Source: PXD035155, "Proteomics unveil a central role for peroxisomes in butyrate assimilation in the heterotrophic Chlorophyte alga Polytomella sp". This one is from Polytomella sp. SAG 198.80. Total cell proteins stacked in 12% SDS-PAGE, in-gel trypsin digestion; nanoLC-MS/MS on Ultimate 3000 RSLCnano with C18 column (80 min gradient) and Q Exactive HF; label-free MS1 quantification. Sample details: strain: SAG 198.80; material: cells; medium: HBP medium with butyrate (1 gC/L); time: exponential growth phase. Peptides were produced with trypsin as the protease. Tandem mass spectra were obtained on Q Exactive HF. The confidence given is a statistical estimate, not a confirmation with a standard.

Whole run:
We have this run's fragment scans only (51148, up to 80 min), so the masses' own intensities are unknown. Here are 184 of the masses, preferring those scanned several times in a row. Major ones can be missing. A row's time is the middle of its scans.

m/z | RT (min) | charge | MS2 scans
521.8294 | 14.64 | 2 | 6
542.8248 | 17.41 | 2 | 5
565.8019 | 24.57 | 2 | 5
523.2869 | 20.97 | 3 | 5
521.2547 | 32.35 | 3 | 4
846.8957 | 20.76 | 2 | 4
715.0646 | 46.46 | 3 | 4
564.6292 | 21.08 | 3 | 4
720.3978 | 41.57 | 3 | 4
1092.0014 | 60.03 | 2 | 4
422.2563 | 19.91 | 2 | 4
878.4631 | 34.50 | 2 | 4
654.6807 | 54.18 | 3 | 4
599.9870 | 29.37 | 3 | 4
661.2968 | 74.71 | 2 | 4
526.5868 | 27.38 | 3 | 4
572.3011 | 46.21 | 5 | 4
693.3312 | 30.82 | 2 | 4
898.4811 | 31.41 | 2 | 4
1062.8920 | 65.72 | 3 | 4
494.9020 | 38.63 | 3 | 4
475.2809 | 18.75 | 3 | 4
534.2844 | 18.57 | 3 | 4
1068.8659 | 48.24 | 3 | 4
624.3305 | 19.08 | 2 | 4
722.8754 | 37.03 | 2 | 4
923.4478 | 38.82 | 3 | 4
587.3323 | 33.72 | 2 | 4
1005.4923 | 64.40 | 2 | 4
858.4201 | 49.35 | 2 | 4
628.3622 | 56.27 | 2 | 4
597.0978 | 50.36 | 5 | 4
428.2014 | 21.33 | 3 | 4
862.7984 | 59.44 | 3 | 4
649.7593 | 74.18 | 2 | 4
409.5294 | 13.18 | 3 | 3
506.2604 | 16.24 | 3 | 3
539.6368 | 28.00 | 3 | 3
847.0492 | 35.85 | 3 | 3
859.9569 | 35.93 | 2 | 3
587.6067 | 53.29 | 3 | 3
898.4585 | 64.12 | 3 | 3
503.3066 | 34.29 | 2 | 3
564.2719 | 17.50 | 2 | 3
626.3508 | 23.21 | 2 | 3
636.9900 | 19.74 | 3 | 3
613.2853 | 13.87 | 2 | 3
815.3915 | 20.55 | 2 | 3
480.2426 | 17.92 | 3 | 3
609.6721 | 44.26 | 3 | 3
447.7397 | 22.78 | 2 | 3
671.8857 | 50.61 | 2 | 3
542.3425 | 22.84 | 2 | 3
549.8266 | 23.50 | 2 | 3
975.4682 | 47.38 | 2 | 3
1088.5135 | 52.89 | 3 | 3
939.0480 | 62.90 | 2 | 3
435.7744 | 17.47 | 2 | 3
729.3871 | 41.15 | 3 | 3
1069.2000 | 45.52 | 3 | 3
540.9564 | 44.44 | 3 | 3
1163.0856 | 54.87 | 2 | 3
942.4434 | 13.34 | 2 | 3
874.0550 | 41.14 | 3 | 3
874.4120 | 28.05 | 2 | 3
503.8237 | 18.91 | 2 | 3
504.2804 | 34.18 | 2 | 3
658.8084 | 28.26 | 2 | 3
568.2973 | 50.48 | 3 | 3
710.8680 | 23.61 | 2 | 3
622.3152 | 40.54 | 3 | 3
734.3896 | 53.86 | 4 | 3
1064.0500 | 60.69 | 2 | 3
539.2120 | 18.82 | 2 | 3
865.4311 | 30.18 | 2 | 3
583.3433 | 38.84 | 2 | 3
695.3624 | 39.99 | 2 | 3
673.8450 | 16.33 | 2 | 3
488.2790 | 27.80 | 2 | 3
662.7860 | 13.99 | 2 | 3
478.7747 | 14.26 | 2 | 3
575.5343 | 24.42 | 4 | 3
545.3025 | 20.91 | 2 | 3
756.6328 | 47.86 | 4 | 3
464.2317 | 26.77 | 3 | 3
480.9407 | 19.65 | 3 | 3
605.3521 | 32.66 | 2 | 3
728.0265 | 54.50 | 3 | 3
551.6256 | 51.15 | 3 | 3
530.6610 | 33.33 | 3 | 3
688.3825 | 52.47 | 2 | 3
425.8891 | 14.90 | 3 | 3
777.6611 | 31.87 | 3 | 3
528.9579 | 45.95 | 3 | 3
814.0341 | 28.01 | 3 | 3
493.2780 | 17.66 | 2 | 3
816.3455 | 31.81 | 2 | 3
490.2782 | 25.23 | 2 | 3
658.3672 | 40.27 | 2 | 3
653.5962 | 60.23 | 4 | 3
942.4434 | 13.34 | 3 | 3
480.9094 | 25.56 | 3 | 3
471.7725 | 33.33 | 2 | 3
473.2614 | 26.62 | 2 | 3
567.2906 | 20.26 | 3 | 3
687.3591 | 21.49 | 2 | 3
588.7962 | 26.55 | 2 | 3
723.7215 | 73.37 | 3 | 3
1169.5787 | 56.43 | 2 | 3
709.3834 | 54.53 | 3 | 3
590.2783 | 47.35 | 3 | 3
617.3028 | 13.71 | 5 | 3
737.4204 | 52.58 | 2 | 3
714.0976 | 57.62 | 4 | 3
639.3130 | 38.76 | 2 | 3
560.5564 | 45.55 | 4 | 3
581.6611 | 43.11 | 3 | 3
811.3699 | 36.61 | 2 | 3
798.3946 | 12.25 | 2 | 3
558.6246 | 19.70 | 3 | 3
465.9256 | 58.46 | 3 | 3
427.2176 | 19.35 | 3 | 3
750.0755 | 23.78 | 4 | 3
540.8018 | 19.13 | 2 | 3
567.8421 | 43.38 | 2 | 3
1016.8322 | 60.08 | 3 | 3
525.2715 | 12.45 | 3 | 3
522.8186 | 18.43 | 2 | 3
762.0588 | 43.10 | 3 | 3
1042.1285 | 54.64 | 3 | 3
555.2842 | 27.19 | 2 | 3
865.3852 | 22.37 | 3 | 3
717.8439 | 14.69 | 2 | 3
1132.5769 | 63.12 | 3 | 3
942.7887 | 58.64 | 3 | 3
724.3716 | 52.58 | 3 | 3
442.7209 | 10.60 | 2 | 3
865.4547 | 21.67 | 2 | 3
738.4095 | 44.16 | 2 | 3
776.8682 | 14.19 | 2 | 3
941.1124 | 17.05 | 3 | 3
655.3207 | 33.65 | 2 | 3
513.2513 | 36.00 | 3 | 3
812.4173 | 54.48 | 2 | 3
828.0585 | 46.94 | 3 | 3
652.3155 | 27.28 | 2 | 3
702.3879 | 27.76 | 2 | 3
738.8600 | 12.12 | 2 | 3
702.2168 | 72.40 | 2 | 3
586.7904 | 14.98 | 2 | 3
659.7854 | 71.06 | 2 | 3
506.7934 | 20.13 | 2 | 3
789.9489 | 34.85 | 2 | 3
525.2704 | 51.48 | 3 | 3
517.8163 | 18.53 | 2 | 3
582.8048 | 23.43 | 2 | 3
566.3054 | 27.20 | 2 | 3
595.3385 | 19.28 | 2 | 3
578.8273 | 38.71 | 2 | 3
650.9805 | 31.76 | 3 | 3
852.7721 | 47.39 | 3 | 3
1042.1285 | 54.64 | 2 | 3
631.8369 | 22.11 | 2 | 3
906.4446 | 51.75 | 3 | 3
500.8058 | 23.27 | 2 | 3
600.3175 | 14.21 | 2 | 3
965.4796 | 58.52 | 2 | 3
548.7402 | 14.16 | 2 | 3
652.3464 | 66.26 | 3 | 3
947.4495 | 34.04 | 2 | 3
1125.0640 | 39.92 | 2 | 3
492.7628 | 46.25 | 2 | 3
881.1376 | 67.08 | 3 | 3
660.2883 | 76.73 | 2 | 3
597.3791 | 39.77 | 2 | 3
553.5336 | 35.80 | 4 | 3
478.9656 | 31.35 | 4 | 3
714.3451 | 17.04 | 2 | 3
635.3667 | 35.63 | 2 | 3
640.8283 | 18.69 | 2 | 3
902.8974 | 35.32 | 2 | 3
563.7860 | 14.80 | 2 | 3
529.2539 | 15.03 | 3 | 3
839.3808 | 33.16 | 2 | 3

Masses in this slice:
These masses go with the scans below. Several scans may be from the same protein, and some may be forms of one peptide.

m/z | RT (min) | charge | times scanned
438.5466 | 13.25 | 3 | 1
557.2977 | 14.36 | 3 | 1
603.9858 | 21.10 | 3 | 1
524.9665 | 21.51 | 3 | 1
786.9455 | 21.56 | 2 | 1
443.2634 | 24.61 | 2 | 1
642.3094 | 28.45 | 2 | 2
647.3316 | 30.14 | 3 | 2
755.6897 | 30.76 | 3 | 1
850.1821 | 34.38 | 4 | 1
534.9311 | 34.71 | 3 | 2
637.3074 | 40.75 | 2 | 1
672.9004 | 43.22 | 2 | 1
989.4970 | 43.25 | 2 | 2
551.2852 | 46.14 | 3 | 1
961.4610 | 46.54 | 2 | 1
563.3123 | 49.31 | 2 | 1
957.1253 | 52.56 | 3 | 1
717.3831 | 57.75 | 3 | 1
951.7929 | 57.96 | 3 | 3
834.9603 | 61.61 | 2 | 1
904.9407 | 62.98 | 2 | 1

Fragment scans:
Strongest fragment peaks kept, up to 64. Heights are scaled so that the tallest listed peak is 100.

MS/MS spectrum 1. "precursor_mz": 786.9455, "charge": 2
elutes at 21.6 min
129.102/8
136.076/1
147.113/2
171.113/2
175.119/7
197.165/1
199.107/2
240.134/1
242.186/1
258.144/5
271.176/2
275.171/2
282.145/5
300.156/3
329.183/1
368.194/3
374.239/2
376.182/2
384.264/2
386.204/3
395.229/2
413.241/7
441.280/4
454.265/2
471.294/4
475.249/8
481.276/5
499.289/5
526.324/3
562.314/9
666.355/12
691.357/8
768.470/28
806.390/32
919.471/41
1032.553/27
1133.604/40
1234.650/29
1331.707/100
Suggested sequence: KLPTTLIDESTVQK - very high
Protein: Proteasome subunit alpha type (PPAR00522_LOCUS8797, A0A7S0UYQ3, Polytomella parva)
Fragment ions:
- 147.113: y1 +K
- 275.171: y2 +Q
- 374.239: y3 +V
- 562.314: y5 +ST
- 691.357: y6 +E
- 806.390: y7 +D
- 919.471: y8 +I
- 1032.553: y9 +L
- 1133.604: y10 +T
- 1234.650: y11 +T
- 1331.707: y12 +P
- 666.355: y12++
- 242.186: b2 +KL
- 129.102: y1-H2O
- 258.144: y2-NH3
- 171.113: int PT-CO
- 199.107: int PT
- 282.145: int PTT-H2O
- 300.156: int PTT
- 329.183: int TVQ
- 413.241: int LPTT
- 526.324: int PTTLI

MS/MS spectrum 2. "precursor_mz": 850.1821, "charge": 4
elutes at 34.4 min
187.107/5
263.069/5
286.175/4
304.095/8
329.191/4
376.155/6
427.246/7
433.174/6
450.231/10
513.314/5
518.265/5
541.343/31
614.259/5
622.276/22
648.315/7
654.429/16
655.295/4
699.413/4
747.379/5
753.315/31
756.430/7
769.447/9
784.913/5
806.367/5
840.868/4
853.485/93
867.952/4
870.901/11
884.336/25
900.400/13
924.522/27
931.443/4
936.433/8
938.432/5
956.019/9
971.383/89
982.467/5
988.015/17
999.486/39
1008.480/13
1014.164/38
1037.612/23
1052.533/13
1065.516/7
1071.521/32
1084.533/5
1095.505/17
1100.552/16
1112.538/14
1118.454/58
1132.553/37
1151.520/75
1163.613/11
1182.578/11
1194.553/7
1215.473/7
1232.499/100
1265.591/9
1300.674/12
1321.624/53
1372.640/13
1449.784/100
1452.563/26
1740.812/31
Suggested sequence: ALTAPNVRPGAVC[Carbamidomethyl]LVHPTC[Carbamidomethyl]GPTQDDDIPGVIR picked at isotope +1 - very low; or ALTAPN[Deamidated]VRPGAVC[Carbamidomethyl]LVHPTC[Carbamidomethyl]GPTQDDDIPGVIR - very low
A deamidated peptide is hard to tell from a heavier isotope of the unmodified one.
Protein: sulfate adenylyltransferase (PPAR00522_LOCUS21808, A0A7S0VKW8, Polytomella parva), if the peptide is right
Fragment ions for the leading candidate:
- 541.343: y5
- 654.429: y6 +I
- 769.447: y7 +D
- 1740.812: y16
- 870.901: y16++
- 1014.164: y28+++
- 1071.521: y30+++ +TA
- 286.175: b3 +ALT
- 982.467: y9-NH3
- 999.486: b19-NH3++

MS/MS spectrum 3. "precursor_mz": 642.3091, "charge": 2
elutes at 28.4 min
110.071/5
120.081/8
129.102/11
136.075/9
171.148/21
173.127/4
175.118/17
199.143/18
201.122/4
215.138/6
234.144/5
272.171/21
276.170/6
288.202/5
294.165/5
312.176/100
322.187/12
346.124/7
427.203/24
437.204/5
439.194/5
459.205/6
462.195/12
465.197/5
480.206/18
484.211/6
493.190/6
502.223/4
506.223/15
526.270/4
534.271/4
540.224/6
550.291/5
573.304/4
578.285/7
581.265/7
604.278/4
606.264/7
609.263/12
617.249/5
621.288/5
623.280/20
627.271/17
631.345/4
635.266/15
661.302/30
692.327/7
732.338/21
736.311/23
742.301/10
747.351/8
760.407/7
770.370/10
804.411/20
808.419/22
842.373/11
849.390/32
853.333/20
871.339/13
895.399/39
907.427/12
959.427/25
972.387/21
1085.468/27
Suggested sequence: VVLTEDFKDW[Dioxidation] - high
Protein: Enoyl reductase (ER) domain-containing protein (PPAR00522_LOCUS15430, A0A7S0VAU5, Polytomella parva)
Fragment ions:
- 480.206: y3 +KDW[Dioxidation]
- 627.271: y4 +F
- 742.301: y5 +D
- 871.339: y6 +E
- 972.387: y7 +T
- 1085.468: y8 +L
- 199.143: b2 +VV
- 804.411: b7
- 462.195: y3-H2O
- 609.263: y4-H2O
- 853.333: y6-H2O
- 171.148: a2
- 346.124: int TED
- 459.205: int LTED
- 493.190: int TEDF
- 506.223: int DFKD
- 120.081: immonium F

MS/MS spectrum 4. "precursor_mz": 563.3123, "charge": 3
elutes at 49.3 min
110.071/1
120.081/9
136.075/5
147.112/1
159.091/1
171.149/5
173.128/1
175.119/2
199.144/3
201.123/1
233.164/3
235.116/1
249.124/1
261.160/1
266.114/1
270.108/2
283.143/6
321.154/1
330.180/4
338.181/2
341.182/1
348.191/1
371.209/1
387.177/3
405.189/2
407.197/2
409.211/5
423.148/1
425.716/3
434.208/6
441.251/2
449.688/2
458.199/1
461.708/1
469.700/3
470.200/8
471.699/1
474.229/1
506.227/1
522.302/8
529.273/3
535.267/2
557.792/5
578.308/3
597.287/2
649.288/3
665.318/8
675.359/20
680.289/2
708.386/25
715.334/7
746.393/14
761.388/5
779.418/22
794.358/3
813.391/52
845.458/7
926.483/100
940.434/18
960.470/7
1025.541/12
Suggested sequence: VTFLIGPDVAPHFFK - very high
Protein: Sterol 14-demethylase (PPAR00522_LOCUS5680, A0A7S0UU60, Polytomella parva)
Fragment ions:
- 147.112: y1 +K
- 441.251: y3 +FF
- 578.308: y4 +H
- 675.359: y5 +P
- 338.181: y5++
- 746.393: y6 +A
- 845.458: y7 +V
- 529.273: y9++ +PD
- 557.792: y10++ +G
- 201.123: b2 +VT
- 348.191: b3 +F
- 330.180: b3-H2O
- 173.128: a2
- 110.071: immonium H
- 120.081: immonium F

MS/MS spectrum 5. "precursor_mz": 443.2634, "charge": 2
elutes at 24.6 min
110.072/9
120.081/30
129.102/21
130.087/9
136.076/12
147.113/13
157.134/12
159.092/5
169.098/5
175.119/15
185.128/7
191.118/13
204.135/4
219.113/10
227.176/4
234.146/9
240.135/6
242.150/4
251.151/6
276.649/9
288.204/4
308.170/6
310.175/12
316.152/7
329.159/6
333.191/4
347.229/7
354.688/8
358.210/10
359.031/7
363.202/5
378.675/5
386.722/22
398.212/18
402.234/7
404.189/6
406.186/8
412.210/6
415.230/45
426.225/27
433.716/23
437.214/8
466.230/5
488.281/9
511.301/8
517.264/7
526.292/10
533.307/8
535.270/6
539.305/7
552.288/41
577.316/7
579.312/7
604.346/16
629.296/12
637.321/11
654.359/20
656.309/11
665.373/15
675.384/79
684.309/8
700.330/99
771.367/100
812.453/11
Suggested sequence: IPAAWLSK - very high
Protein: AAA+ ATPase domain-containing protein (PPAR00522_LOCUS20233, A0A7S0YRK2, Polytomella parva)
Fragment ions:
- 147.113: y1 +K
- 234.146: y2 +S
- 347.229: y3 +L
- 533.307: y4 +W
- 604.346: y5 +A
- 675.384: y6 +A
- 386.722: y7++ +P
- 129.102: y1-H2O
- 130.087: y1-NH3
- 159.092: immonium W

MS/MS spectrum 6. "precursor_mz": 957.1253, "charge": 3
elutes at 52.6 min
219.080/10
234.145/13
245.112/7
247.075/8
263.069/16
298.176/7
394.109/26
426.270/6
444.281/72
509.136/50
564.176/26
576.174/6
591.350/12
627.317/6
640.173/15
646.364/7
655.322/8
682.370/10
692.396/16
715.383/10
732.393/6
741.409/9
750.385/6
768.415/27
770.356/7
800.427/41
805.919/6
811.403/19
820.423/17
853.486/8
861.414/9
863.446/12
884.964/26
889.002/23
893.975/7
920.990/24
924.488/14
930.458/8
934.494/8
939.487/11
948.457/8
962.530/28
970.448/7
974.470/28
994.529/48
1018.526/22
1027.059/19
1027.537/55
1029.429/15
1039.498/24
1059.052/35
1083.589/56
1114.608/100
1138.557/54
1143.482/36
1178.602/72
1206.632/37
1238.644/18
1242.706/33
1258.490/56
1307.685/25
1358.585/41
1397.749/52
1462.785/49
Suggested sequence: DM[Oxidation]MDMLEFAGLHGVKPM[Oxidation]IETFPLSK - moderate; or DMM[Oxidation]DMLEFAGLHGVKPM[Oxidation]IETFPLSK - very low
The doubt is over which residue is modified.
Protein: Enoyl reductase (ER) domain-containing protein (PPAR00522_LOCUS15430, A0A7S0VAU5, Polytomella parva)
Fragment ions for the leading candidate:
- 234.145: y2 +SK
- 444.281: y4 +PL
- 591.350: y5 +F
- 692.396: y6 +T
- 1178.602: y10
- 1462.785: y13 +GVK
- 800.427: y14++ +H
- 920.990: y17++ +AGL
- 994.529: y18++ +F
- 1059.052: y19++ +E
- 1238.644: y22++ +DML
- 263.069: b2 +DM[Oxidation]
- 394.109: b3 +M
- 509.136: b4 +D
- 640.173: b5 +M
- 426.270: y4-H2O
- 1114.608: y10-CH4SO
- 1242.706: y11-CH4SO
- 889.002: y17-CH4SO++
- 962.530: y18-CH4SO++
- 1027.059: y19-CH4SO++
- 1206.632: y22-CH4SO++
- 576.174: b5-CH4SO
- 298.176: int PLS

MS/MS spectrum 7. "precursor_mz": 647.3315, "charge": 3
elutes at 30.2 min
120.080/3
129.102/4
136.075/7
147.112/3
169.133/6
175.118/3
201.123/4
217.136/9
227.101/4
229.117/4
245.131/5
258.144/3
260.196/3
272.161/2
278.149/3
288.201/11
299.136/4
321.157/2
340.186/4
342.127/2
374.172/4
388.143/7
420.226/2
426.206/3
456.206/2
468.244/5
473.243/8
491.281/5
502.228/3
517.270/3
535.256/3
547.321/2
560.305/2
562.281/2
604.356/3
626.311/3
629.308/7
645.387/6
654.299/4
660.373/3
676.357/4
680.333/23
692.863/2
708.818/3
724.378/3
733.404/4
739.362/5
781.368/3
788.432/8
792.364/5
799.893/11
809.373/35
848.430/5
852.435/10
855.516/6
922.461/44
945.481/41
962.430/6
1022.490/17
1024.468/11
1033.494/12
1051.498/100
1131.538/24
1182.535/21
Suggested sequence: IDLPELQGEPDEISKEK - very high
Protein: Inosine triphosphate pyrophosphatase (PPAR00522_LOCUS6335, A0A7S0YDA5, Polytomella parva)
Fragment ions:
- 147.112: y1 +K
- 491.281: y4 +SKE
- 604.356: y5 +I
- 733.404: y6 +E
- 848.430: y7 +D
- 945.481: y8 +P
- 473.243: y8++
- 1131.538: y10 +GE
- 799.893: y14++
- 229.117: b2 +ID
- 129.102: y1-H2O
- 258.144: y2-H2O
- 201.123: a2
- 340.186: int LPE
- 342.127: int EPD
- 468.244: int PELQ

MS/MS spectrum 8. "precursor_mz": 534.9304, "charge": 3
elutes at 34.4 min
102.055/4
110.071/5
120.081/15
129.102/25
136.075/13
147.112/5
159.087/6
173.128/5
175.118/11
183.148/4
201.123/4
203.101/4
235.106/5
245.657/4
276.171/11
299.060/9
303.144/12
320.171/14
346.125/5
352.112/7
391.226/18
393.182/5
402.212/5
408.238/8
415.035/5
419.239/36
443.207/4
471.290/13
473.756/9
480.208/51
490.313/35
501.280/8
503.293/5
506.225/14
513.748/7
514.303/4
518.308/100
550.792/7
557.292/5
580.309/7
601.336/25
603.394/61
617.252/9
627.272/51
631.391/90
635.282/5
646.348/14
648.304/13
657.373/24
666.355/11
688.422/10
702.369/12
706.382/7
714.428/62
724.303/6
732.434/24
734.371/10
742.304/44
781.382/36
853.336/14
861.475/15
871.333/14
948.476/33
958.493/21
Compared with scan 3, the neutral mass is about 319.17 Da heavier. Recurring here: scan 3's y3, y4, y5 and y6. Shifted by that mass: that scan's b2 to 518.308 (b4 here).
Suggested sequence: YRVVLTEDFKDW[Dioxidation] - high
Protein: Enoyl reductase (ER) domain-containing protein (PPAR00522_LOCUS15430, A0A7S0VAU5, Polytomella parva)
Fragment ions:
- 352.112: y2 +DW[Dioxidation]
- 480.208: y3 +K
- 627.272: y4 +F
- 742.304: y5 +D
- 871.333: y6 +E
- 320.171: b2 +YR
- 419.239: b3 +V
- 518.308: b4 +V
- 631.391: b5 +L
- 732.434: b6 +T
- 861.475: b7 +E
- 853.336: y6-H2O
- 303.144: b2-NH3
- 402.212: b3-NH3
- 501.280: b4-NH3
- 714.428: b6-H2O
- 958.493: b8-H2O
- 490.313: a4
- 603.394: a5
- 276.171: int FK
- 346.125: int TED
- 506.225: int DFKD
- 102.055: immonium E
- 120.081: immonium F
- 136.075: immonium Y

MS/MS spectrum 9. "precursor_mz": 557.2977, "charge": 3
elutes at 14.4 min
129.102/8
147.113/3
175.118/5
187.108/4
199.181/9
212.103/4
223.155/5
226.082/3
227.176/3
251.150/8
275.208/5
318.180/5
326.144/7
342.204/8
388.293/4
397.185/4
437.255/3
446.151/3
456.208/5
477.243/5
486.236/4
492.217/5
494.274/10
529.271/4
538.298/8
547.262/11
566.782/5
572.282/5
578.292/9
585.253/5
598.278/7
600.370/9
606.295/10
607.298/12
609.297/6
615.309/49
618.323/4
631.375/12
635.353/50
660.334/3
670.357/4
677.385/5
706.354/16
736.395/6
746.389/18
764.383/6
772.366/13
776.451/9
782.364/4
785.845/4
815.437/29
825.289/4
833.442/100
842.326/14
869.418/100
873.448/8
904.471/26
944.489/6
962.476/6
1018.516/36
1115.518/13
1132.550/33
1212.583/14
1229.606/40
Suggested sequence: ILDVPNNASDQDIKK - very high
Protein: J domain-containing protein (PPAR00522_LOCUS21891, A0A7S0VPK8, Polytomella parva)
Fragment ions:
- 147.113: y1 +K
- 275.208: y2 +K
- 388.293: y3 +I
- 631.375: y5 +QD
- 833.442: y7 +SD
- 904.471: y8 +A
- 1018.516: y9 +N
- 1132.550: y10 +N
- 566.782: y10++
- 1229.606: y11 +P
- 615.309: y11++
- 227.176: b2 +IL
- 342.204: b3 +D
- 129.102: y1-H2O
- 815.437: y7-H2O
- 1115.518: y10-NH3
- 1212.583: y11-NH3
- 606.295: y11-H2O++
- 199.181: a2
- 212.103: int PN
- 326.144: int PNN
- 397.185: int PNNA
- 446.151: int SDQD
Looks chimeric with: HLPTEQEPTPTVYR [z=3] - y1 175.118, b2 251.150, y4 538.298, b5 578.292, y5 635.353, b6 706.354, y6 736.395

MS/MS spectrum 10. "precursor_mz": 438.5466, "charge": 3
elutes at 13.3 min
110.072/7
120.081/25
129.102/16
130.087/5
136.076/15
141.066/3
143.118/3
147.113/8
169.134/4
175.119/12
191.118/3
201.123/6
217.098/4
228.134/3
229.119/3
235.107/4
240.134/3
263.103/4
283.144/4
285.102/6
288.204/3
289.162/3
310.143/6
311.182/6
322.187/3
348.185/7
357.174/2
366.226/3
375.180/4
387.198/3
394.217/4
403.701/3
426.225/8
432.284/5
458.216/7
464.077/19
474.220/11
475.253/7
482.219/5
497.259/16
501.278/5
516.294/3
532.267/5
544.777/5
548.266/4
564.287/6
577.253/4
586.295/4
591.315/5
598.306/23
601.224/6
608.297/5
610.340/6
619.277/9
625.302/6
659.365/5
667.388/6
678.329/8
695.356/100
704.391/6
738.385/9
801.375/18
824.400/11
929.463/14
Suggested sequence: none found

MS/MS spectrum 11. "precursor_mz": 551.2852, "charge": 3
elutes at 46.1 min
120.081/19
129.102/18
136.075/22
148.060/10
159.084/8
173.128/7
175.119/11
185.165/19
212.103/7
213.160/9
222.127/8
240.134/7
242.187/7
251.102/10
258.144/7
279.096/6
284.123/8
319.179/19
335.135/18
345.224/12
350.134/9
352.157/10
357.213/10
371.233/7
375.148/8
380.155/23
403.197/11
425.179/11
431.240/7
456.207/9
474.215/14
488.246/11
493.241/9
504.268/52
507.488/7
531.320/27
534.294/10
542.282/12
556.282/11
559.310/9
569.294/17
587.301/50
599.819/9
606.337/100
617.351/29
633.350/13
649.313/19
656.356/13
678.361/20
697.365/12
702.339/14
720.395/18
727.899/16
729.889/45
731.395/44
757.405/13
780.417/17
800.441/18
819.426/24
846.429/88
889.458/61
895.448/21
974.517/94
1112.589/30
Suggested sequence: VLSSAEVADYLKEVE - very high
Protein: Proteasome subunit alpha type (PPAR00522_LOCUS8797, A0A7S0UYQ3, Polytomella parva)
Fragment ions:
- 148.060: y1 +E
- 504.268: y4 +KEV
- 617.351: y5 +L
- 780.417: y6 +Y
- 895.448: y7 +D
- 213.160: b2 +VL
- 587.301: b6
- 757.405: b8 +VA
- 569.294: b6-H2O
- 185.165: a2
- 559.310: a6
- 350.134: int ADY
- 357.213: int KEV
- 534.294: int YLKE
- 136.075: immonium Y

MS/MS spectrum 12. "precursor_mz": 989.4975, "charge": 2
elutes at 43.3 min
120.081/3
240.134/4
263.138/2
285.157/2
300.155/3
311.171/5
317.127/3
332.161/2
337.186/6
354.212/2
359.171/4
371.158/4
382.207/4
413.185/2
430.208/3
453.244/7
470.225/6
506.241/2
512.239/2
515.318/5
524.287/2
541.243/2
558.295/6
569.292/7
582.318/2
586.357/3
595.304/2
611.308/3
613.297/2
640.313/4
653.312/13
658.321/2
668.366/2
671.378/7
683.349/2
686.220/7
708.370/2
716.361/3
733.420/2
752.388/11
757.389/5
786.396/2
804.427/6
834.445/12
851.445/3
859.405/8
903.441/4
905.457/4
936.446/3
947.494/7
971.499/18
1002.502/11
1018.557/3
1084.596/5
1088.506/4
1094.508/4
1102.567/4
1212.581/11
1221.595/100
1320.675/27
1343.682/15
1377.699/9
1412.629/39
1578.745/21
Suggested sequence: ELGMQVVPSADVVFTEEK - high
Protein: sulfate adenylyltransferase (PPAR00522_LOCUS21808, A0A7S0VKW8, Polytomella parva)
Fragment ions:
- 506.241: y4
- 653.312: y5 +F
- 752.388: y6 +V
- 851.445: y7 +V
- 1221.595: y11
- 611.308: y11++
- 1320.675: y12 +V
- 300.155: b3 +ELG
- 658.321: b6 +MQV
- 757.389: b7 +V
- 413.185: b4-H2O
- 541.243: b5-H2O
- 640.313: b6-H2O
- 317.127: int GMQ
- 359.171: int MQV
- 430.208: int LGMQ
- 470.225: int PSADV
- 569.292: int PSADVV
- 120.081: immonium F
Looks chimeric with: QNC[Carbamidomethyl]DNALEDVNISDYEIHYITNPAR [z=3] - y5 558.295, y6 671.378, y7 834.445, y8 971.499, y13 1578.745

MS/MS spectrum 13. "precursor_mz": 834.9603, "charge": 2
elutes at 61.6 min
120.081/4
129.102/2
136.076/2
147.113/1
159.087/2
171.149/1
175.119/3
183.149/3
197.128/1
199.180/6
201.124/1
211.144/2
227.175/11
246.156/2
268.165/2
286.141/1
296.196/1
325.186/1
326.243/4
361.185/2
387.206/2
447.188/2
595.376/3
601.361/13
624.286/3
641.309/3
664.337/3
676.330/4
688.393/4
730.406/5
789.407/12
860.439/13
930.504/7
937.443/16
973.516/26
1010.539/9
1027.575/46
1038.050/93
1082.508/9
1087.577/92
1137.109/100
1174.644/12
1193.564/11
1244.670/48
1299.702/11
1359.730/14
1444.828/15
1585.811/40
Suggested sequence: DVPIGTLLAITVDDAR - very high
Protein: Dihydrolipoamide acetyltransferase component of pyruvate dehydrogenase complex (PPAR00522_LOCUS17639, A0A7S0VLC5, Polytomella parva)
Fragment ions:
- 175.119: y1 +R
- 246.156: y2 +A
- 361.185: y3 +D
- 676.330: y6 +TVD
- 789.407: y7 +I
- 860.439: y8 +A
- 973.516: y9 +L
- 1244.670: y12 +GTL

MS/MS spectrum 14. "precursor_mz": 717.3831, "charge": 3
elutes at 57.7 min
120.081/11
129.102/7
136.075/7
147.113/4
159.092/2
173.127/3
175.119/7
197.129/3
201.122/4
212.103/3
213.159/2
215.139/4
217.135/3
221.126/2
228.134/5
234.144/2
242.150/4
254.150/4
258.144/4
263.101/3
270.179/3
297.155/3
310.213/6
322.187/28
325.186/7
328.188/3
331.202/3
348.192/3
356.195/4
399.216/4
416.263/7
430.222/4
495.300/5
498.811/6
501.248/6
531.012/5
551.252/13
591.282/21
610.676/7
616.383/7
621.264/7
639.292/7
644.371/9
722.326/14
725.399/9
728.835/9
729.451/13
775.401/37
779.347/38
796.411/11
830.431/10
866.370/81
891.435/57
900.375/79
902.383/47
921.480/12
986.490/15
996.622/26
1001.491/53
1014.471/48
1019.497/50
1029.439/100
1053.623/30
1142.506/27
Suggested sequence: ITLVSPNIGLIYSGMGPDFR - high
Protein: Proteasome subunit alpha type (PPAR00522_LOCUS8797, A0A7S0UYQ3, Polytomella parva)
Fragment ions:
- 175.119: y1 +R
- 322.187: y2 +F
- 591.282: y5 +GPD
- 722.326: y6 +M
- 779.347: y7 +G
- 866.370: y8 +S
- 1029.439: y9 +Y
- 215.139: b2 +IT
- 197.129: b2-H2O
- 310.213: b3-H2O
- 325.186: int PNI
- 120.081: immonium F
- 136.075: immonium Y

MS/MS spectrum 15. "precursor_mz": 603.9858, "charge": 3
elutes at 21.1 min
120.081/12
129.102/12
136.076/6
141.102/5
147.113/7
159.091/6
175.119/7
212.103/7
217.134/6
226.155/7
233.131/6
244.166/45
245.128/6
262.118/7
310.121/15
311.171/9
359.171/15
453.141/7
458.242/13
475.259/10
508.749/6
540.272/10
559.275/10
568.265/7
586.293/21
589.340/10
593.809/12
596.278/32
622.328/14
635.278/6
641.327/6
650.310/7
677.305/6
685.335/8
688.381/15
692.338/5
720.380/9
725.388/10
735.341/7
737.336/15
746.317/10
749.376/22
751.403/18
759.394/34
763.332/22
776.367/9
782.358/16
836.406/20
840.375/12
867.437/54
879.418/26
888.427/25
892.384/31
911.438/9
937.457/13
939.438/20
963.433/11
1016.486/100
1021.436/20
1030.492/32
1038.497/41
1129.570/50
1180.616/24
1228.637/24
Suggested sequence: APFNVTTSSGKDYVVPK - moderate
Protein: Sterol 14-demethylase (PPAR00522_LOCUS5680, A0A7S0UU60, Polytomella parva), if the peptide is right
Fragment ions:
- 147.113: y1 +K
- 244.166: y2 +P
- 720.380: y6
- 1180.616: y11
- 641.327: y12++ +T
- 129.102: y1-H2O
- 226.155: y2-H2O
- 888.427: b9-NH3
- 141.102: a2
- 120.081: immonium F
- 136.076: immonium Y

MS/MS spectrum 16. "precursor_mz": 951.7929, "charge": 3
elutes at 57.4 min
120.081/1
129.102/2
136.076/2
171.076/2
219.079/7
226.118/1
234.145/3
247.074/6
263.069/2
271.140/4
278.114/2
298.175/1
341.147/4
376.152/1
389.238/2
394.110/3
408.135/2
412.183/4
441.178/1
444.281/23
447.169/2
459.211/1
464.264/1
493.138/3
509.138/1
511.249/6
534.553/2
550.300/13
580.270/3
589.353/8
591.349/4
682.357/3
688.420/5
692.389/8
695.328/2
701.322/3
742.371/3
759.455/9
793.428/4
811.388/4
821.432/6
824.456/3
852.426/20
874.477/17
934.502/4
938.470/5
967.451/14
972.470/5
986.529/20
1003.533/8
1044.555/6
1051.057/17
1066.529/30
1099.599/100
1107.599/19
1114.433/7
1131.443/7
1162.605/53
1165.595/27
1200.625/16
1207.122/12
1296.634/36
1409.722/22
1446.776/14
Suggested sequence: DMM[Oxidation]DMLEFAGLHGVKPMIETFPLSK - moderate; or DM[Oxidation]MDMLEFAGLHGVKPMIETFPLSK - very low; or DMMDM[Oxidation]LEFAGLHGVKPMIETFPLSK - very low
The doubt is over which residue is modified.
Protein: Enoyl reductase (ER) domain-containing protein (PPAR00522_LOCUS15430, A0A7S0VAU5, Polytomella parva)
Fragment ions for the leading candidate:
- 234.145: y2 +SK
- 444.281: y4 +PL
- 591.349: y5 +F
- 692.389: y6 +T
- 821.432: y7 +E
- 1162.605: y10 +PMI
- 1446.776: y13 +GVK
- 986.529: y18++
- 1051.057: y19++ +E
- 1107.599: y20++ +L
- 247.074: b2 +DM
- 394.110: b3 +M[Oxidation]
- 509.138: b4 +D
- 129.102: y1-H2O
- 219.079: a2
- 298.175: int PLS
- 120.081: immonium F

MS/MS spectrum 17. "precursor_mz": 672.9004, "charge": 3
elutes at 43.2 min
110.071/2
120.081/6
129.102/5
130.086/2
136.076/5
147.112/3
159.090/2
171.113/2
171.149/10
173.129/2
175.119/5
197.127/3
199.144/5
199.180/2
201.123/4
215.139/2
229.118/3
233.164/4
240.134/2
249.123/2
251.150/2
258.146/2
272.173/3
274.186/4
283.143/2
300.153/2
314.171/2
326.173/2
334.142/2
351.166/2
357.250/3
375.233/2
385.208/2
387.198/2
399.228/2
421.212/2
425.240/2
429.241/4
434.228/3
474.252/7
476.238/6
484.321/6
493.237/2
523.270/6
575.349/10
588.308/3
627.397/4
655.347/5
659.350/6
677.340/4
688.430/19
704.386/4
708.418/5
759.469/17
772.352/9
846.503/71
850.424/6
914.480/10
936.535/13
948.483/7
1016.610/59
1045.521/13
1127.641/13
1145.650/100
Suggested sequence: unknown

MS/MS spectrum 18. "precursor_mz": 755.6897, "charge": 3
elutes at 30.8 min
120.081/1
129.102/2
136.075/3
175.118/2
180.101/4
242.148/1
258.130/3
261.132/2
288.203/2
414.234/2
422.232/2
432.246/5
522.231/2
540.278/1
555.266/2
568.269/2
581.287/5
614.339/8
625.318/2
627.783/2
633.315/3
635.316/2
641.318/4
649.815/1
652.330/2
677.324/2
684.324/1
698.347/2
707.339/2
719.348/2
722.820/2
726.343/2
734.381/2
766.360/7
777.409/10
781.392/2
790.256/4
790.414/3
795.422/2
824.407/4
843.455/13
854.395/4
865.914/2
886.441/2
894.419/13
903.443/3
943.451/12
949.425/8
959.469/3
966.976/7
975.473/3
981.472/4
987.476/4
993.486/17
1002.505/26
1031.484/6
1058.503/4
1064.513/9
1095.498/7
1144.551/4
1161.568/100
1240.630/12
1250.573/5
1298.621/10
Suggested sequence: QSYGTTSLEHPAVQMISMER - very high
Protein: sulfate adenylyltransferase (PPAR00522_LOCUS21808, A0A7S0VKW8, Polytomella parva)
Fragment ions:
- 175.118: y1 +R
- 522.231: y4 +SME
- 635.316: y5 +I
- 766.360: y6 +M
- 894.419: y7 +Q
- 993.486: y8 +V
- 1064.513: y9 +A
- 1161.568: y10 +P
- 581.287: y10++
- 1298.621: y11 +H
- 649.815: y11++
- 981.472: b18++
- 975.473: y8-H2O
- 1144.551: y10-NH3
- 641.318: y11-NH3++
- 949.425: b9-H2O
- 627.783: b12-H2O++
- 677.324: b13-H2O++
- 136.075: immonium Y

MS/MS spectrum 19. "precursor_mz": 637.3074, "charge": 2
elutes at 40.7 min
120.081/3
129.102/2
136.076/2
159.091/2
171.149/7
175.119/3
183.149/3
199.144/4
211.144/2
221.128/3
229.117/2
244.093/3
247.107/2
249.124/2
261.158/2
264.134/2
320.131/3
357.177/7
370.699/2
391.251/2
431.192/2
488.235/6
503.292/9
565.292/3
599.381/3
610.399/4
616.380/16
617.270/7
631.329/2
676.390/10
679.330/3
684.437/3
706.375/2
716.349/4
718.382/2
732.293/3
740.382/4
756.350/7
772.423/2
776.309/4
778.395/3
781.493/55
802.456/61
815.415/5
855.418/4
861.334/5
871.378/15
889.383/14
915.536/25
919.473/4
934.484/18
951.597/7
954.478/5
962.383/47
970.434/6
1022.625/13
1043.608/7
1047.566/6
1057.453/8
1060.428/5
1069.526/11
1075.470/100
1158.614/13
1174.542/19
Relative to scan 3, this peptide measures about 10.00 Da lighter. Shared peaks include that scan's b2. Moved by the same mass: that scan's y4 to 617.270, y5 to 732.293, y6 to 861.334, y7 to 962.383, y8 to 1075.470.
Suggested sequence: VVLTEDFKDW and a sodium ion in place of a proton (+21.982 Da), position not fixed by the fragments - high
Protein: Enoyl reductase (ER) domain-containing protein (PPAR00522_LOCUS15430, A0A7S0VAU5, Polytomella parva)
Fragment ions:
- 617.270: y4
- 732.293: y5 +D
- 861.334: y6 +E
- 962.383: y7 +T
- 1075.470: y8 +L
- 1174.542: y9 +V
- 199.144: b2 +VV
- 1069.526: b9
- 1057.453: y8-H2O
- 171.149: a2
- 120.081: immonium F
- 159.091: immonium W

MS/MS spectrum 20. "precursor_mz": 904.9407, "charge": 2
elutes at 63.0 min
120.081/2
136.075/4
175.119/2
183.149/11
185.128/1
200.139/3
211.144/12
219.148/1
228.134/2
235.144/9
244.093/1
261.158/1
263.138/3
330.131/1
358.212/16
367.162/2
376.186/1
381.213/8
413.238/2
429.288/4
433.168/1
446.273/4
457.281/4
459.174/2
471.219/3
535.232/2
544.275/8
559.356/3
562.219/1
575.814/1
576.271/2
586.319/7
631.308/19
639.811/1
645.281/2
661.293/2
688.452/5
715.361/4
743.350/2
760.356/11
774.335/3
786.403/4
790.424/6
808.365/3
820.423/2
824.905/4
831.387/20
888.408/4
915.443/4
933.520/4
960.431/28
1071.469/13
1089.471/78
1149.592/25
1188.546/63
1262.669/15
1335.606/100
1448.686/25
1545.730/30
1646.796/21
Suggested sequence: YVPLFVEEAESYFSK picked at isotope +1 - very high
Protein: Sterol 14-demethylase (PPAR00522_LOCUS5680, A0A7S0UU60, Polytomella parva)
Fragment ions:
- 381.213: y3 +FSK
- 544.275: y4 +Y
- 631.308: y5 +S
- 760.356: y6 +E
- 831.387: y7 +A
- 960.431: y8 +E
- 1089.471: y9 +E
- 1188.546: y10 +V
- 1335.606: y11 +F
- 1448.686: y12 +L
- 1545.730: y13 +P
- 263.138: b2 +YV
- 1071.469: y9-H2O
- 235.144: a2
- 183.149: int PL-CO
- 211.144: int PL
- 261.158: int LF
- 330.131: int EEA
- 358.212: int PLF
- 376.186: int FVE
- 457.281: int VPLF
- 459.174: int EEAE
- 586.319: int PLFVE
- 715.361: int PLFVEE
- 120.081: immonium F
- 136.075: immonium Y

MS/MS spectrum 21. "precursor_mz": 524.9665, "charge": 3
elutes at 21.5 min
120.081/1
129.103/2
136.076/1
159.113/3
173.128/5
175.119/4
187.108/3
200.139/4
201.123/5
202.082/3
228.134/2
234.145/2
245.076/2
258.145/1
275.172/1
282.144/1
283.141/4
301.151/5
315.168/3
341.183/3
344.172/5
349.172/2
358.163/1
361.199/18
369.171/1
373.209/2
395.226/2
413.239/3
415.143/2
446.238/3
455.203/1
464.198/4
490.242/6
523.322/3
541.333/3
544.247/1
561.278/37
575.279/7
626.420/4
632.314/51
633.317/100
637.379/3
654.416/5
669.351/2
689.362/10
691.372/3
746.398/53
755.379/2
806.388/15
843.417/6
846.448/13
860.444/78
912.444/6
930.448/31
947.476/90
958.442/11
Suggested sequence: KLPTTLIDESTVQK - high
Protein: Proteasome subunit alpha type (PPAR00522_LOCUS8797, A0A7S0UYQ3, Polytomella parva)
Fragment ions:
- 275.172: y2 +QK
- 806.388: y7
- 541.333: b5
- 654.416: b6 +L
- 129.103: y1-H2O
- 258.145: y2-NH3
- 523.322: b5-H2O
- 626.420: a6

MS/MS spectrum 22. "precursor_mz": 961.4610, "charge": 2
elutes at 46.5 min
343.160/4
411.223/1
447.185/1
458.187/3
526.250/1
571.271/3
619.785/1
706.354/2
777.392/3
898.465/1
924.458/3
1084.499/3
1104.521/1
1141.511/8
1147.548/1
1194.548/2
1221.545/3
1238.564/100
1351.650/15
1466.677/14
Suggested sequence: unknown

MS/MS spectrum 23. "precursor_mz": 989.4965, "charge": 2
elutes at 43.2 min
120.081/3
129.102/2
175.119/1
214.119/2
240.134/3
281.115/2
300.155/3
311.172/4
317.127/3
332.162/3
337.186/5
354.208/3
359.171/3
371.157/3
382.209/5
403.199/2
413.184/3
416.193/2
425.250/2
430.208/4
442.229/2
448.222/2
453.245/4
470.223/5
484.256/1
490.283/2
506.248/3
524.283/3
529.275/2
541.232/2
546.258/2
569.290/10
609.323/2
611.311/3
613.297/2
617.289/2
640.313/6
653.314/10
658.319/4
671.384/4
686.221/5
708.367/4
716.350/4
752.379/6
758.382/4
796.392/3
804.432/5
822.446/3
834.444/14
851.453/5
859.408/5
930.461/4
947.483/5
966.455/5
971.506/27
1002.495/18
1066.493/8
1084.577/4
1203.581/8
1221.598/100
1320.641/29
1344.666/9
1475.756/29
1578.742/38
The same precursor as scan 12 and at about the same time. Recurring here: that scan's b3, b6, y4, y5, y6, y7, y11 and y11++.
Suggested sequence: ELGMQVVPSADVVFTEEK - high
Protein: sulfate adenylyltransferase (PPAR00522_LOCUS21808, A0A7S0VKW8, Polytomella parva)
Fragment ions:
- 506.248: y4
- 653.314: y5 +F
- 752.379: y6 +V
- 851.453: y7 +V
- 1221.598: y11
- 611.311: y11++
- 300.155: b3 +ELG
- 658.319: b6 +MQV
- 129.102: y1-H2O
- 1203.581: y11-H2O
- 413.184: b4-H2O
- 640.313: b6-H2O
- 317.127: int GMQ
- 371.157: int PSAD
- 416.193: int GMQV
- 430.208: int LGMQ
- 470.223: int PSADV
- 569.290: int PSADVV
- 120.081: immonium F

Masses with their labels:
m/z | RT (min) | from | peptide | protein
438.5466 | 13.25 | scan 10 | unassigned | -
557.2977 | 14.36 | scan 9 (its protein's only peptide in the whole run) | ILDVPNNASDQDIKK | J domain-containing protein (A0A7S0VPK8) (rests on one peptide)
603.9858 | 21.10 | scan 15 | APFNVTTSSGKDYVVPK (uncertain) | Sterol 14-demethylase (A0A7S0UU60), if the peptide is right
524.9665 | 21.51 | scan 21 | KLPTTLIDESTVQK | Proteasome subunit alpha type (A0A7S0UYQ3)
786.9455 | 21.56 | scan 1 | KLPTTLIDESTVQK | Proteasome subunit alpha type (A0A7S0UYQ3)
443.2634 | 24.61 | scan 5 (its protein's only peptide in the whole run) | IPAAWLSK | AAA+ ATPase domain-containing protein (A0A7S0YRK2) (rests on one peptide)
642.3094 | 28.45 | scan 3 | VVLTEDFKDW[Dioxidation] | Enoyl reductase (ER) domain-containing protein (A0A7S0VAU5)
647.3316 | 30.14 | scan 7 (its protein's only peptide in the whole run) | IDLPELQGEPDEISKEK | Inosine triphosphate pyrophosphatase (A0A7S0YDA5) (rests on one peptide)
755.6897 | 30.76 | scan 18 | QSYGTTSLEHPAVQMISMER | sulfate adenylyltransferase (A0A7S0VKW8)
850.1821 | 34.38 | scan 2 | ALTAPNVRPGAVC[Carbamidomethyl]LVHPTC[Carbamidomethyl]GPTQDDDIPGVIR picked at isotope +1 (only a guess) | sulfate adenylyltransferase (A0A7S0VKW8), if the peptide is right
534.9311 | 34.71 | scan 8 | YRVVLTEDFKDW[Dioxidation] | Enoyl reductase (ER) domain-containing protein (A0A7S0VAU5)
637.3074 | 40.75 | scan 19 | VVLTEDFKDW plus a sodium ion in place of a proton (+21.982 Da), site not determined | Enoyl reductase (ER) domain-containing protein (A0A7S0VAU5)
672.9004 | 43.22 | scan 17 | unassigned | -
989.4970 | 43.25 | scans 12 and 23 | ELGMQVVPSADVVFTEEK | sulfate adenylyltransferase (A0A7S0VKW8)
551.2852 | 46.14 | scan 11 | VLSSAEVADYLKEVE | Proteasome subunit alpha type (A0A7S0UYQ3)
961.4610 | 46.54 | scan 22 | unassigned | -
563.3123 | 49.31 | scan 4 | VTFLIGPDVAPHFFK | Sterol 14-demethylase (A0A7S0UU60)
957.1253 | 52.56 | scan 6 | DM[Oxidation]MDMLEFAGLHGVKPM[Oxidation]IETFPLSK (site uncertain) | Enoyl reductase (ER) domain-containing protein (A0A7S0VAU5)
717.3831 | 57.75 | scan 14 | ITLVSPNIGLIYSGMGPDFR | Proteasome subunit alpha type (A0A7S0UYQ3)
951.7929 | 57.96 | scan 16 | DMM[Oxidation]DMLEFAGLHGVKPMIETFPLSK (site uncertain) | Enoyl reductase (ER) domain-containing protein (A0A7S0VAU5)
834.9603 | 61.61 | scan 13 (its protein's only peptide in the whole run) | DVPIGTLLAITVDDAR | Dihydrolipoamide acetyltransferase component of pyruvate dehydrogenase complex (A0A7S0VLC5) (rests on one peptide)
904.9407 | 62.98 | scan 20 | YVPLFVEEAESYFSK picked at isotope +1 | Sterol 14-demethylase (A0A7S0UU60)

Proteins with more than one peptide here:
- Scans 1, 11, 14 and 21: 3 peptides of Proteasome subunit alpha type (PPAR00522_LOCUS8797, A0A7S0UYQ3, Polytomella parva). These scans cover residues 51-84 and 221-235 of its 235 residues.
- Scans 3, 6, 8, 16 and 19: 3 peptides of Enoyl reductase (ER) domain-containing protein (PPAR00522_LOCUS15430, A0A7S0VAU5, Polytomella parva). These scans cover residues 375-399 and 414-425 of its 425 residues.
- Scans 4 and 20: 2 peptides of Sterol 14-demethylase (PPAR00522_LOCUS5680, A0A7S0UU60, Polytomella parva). These scans cover residues 81-95 and 146-160 of its 490 residues. Scan 15 may belong here too.
- Scans 12, 18 and 23: 2 peptides of sulfate adenylyltransferase (PPAR00522_LOCUS21808, A0A7S0VKW8, Polytomella parva). These scans cover residues 163-182 and 353-370 of its 427 residues. Scan 2 may belong here too.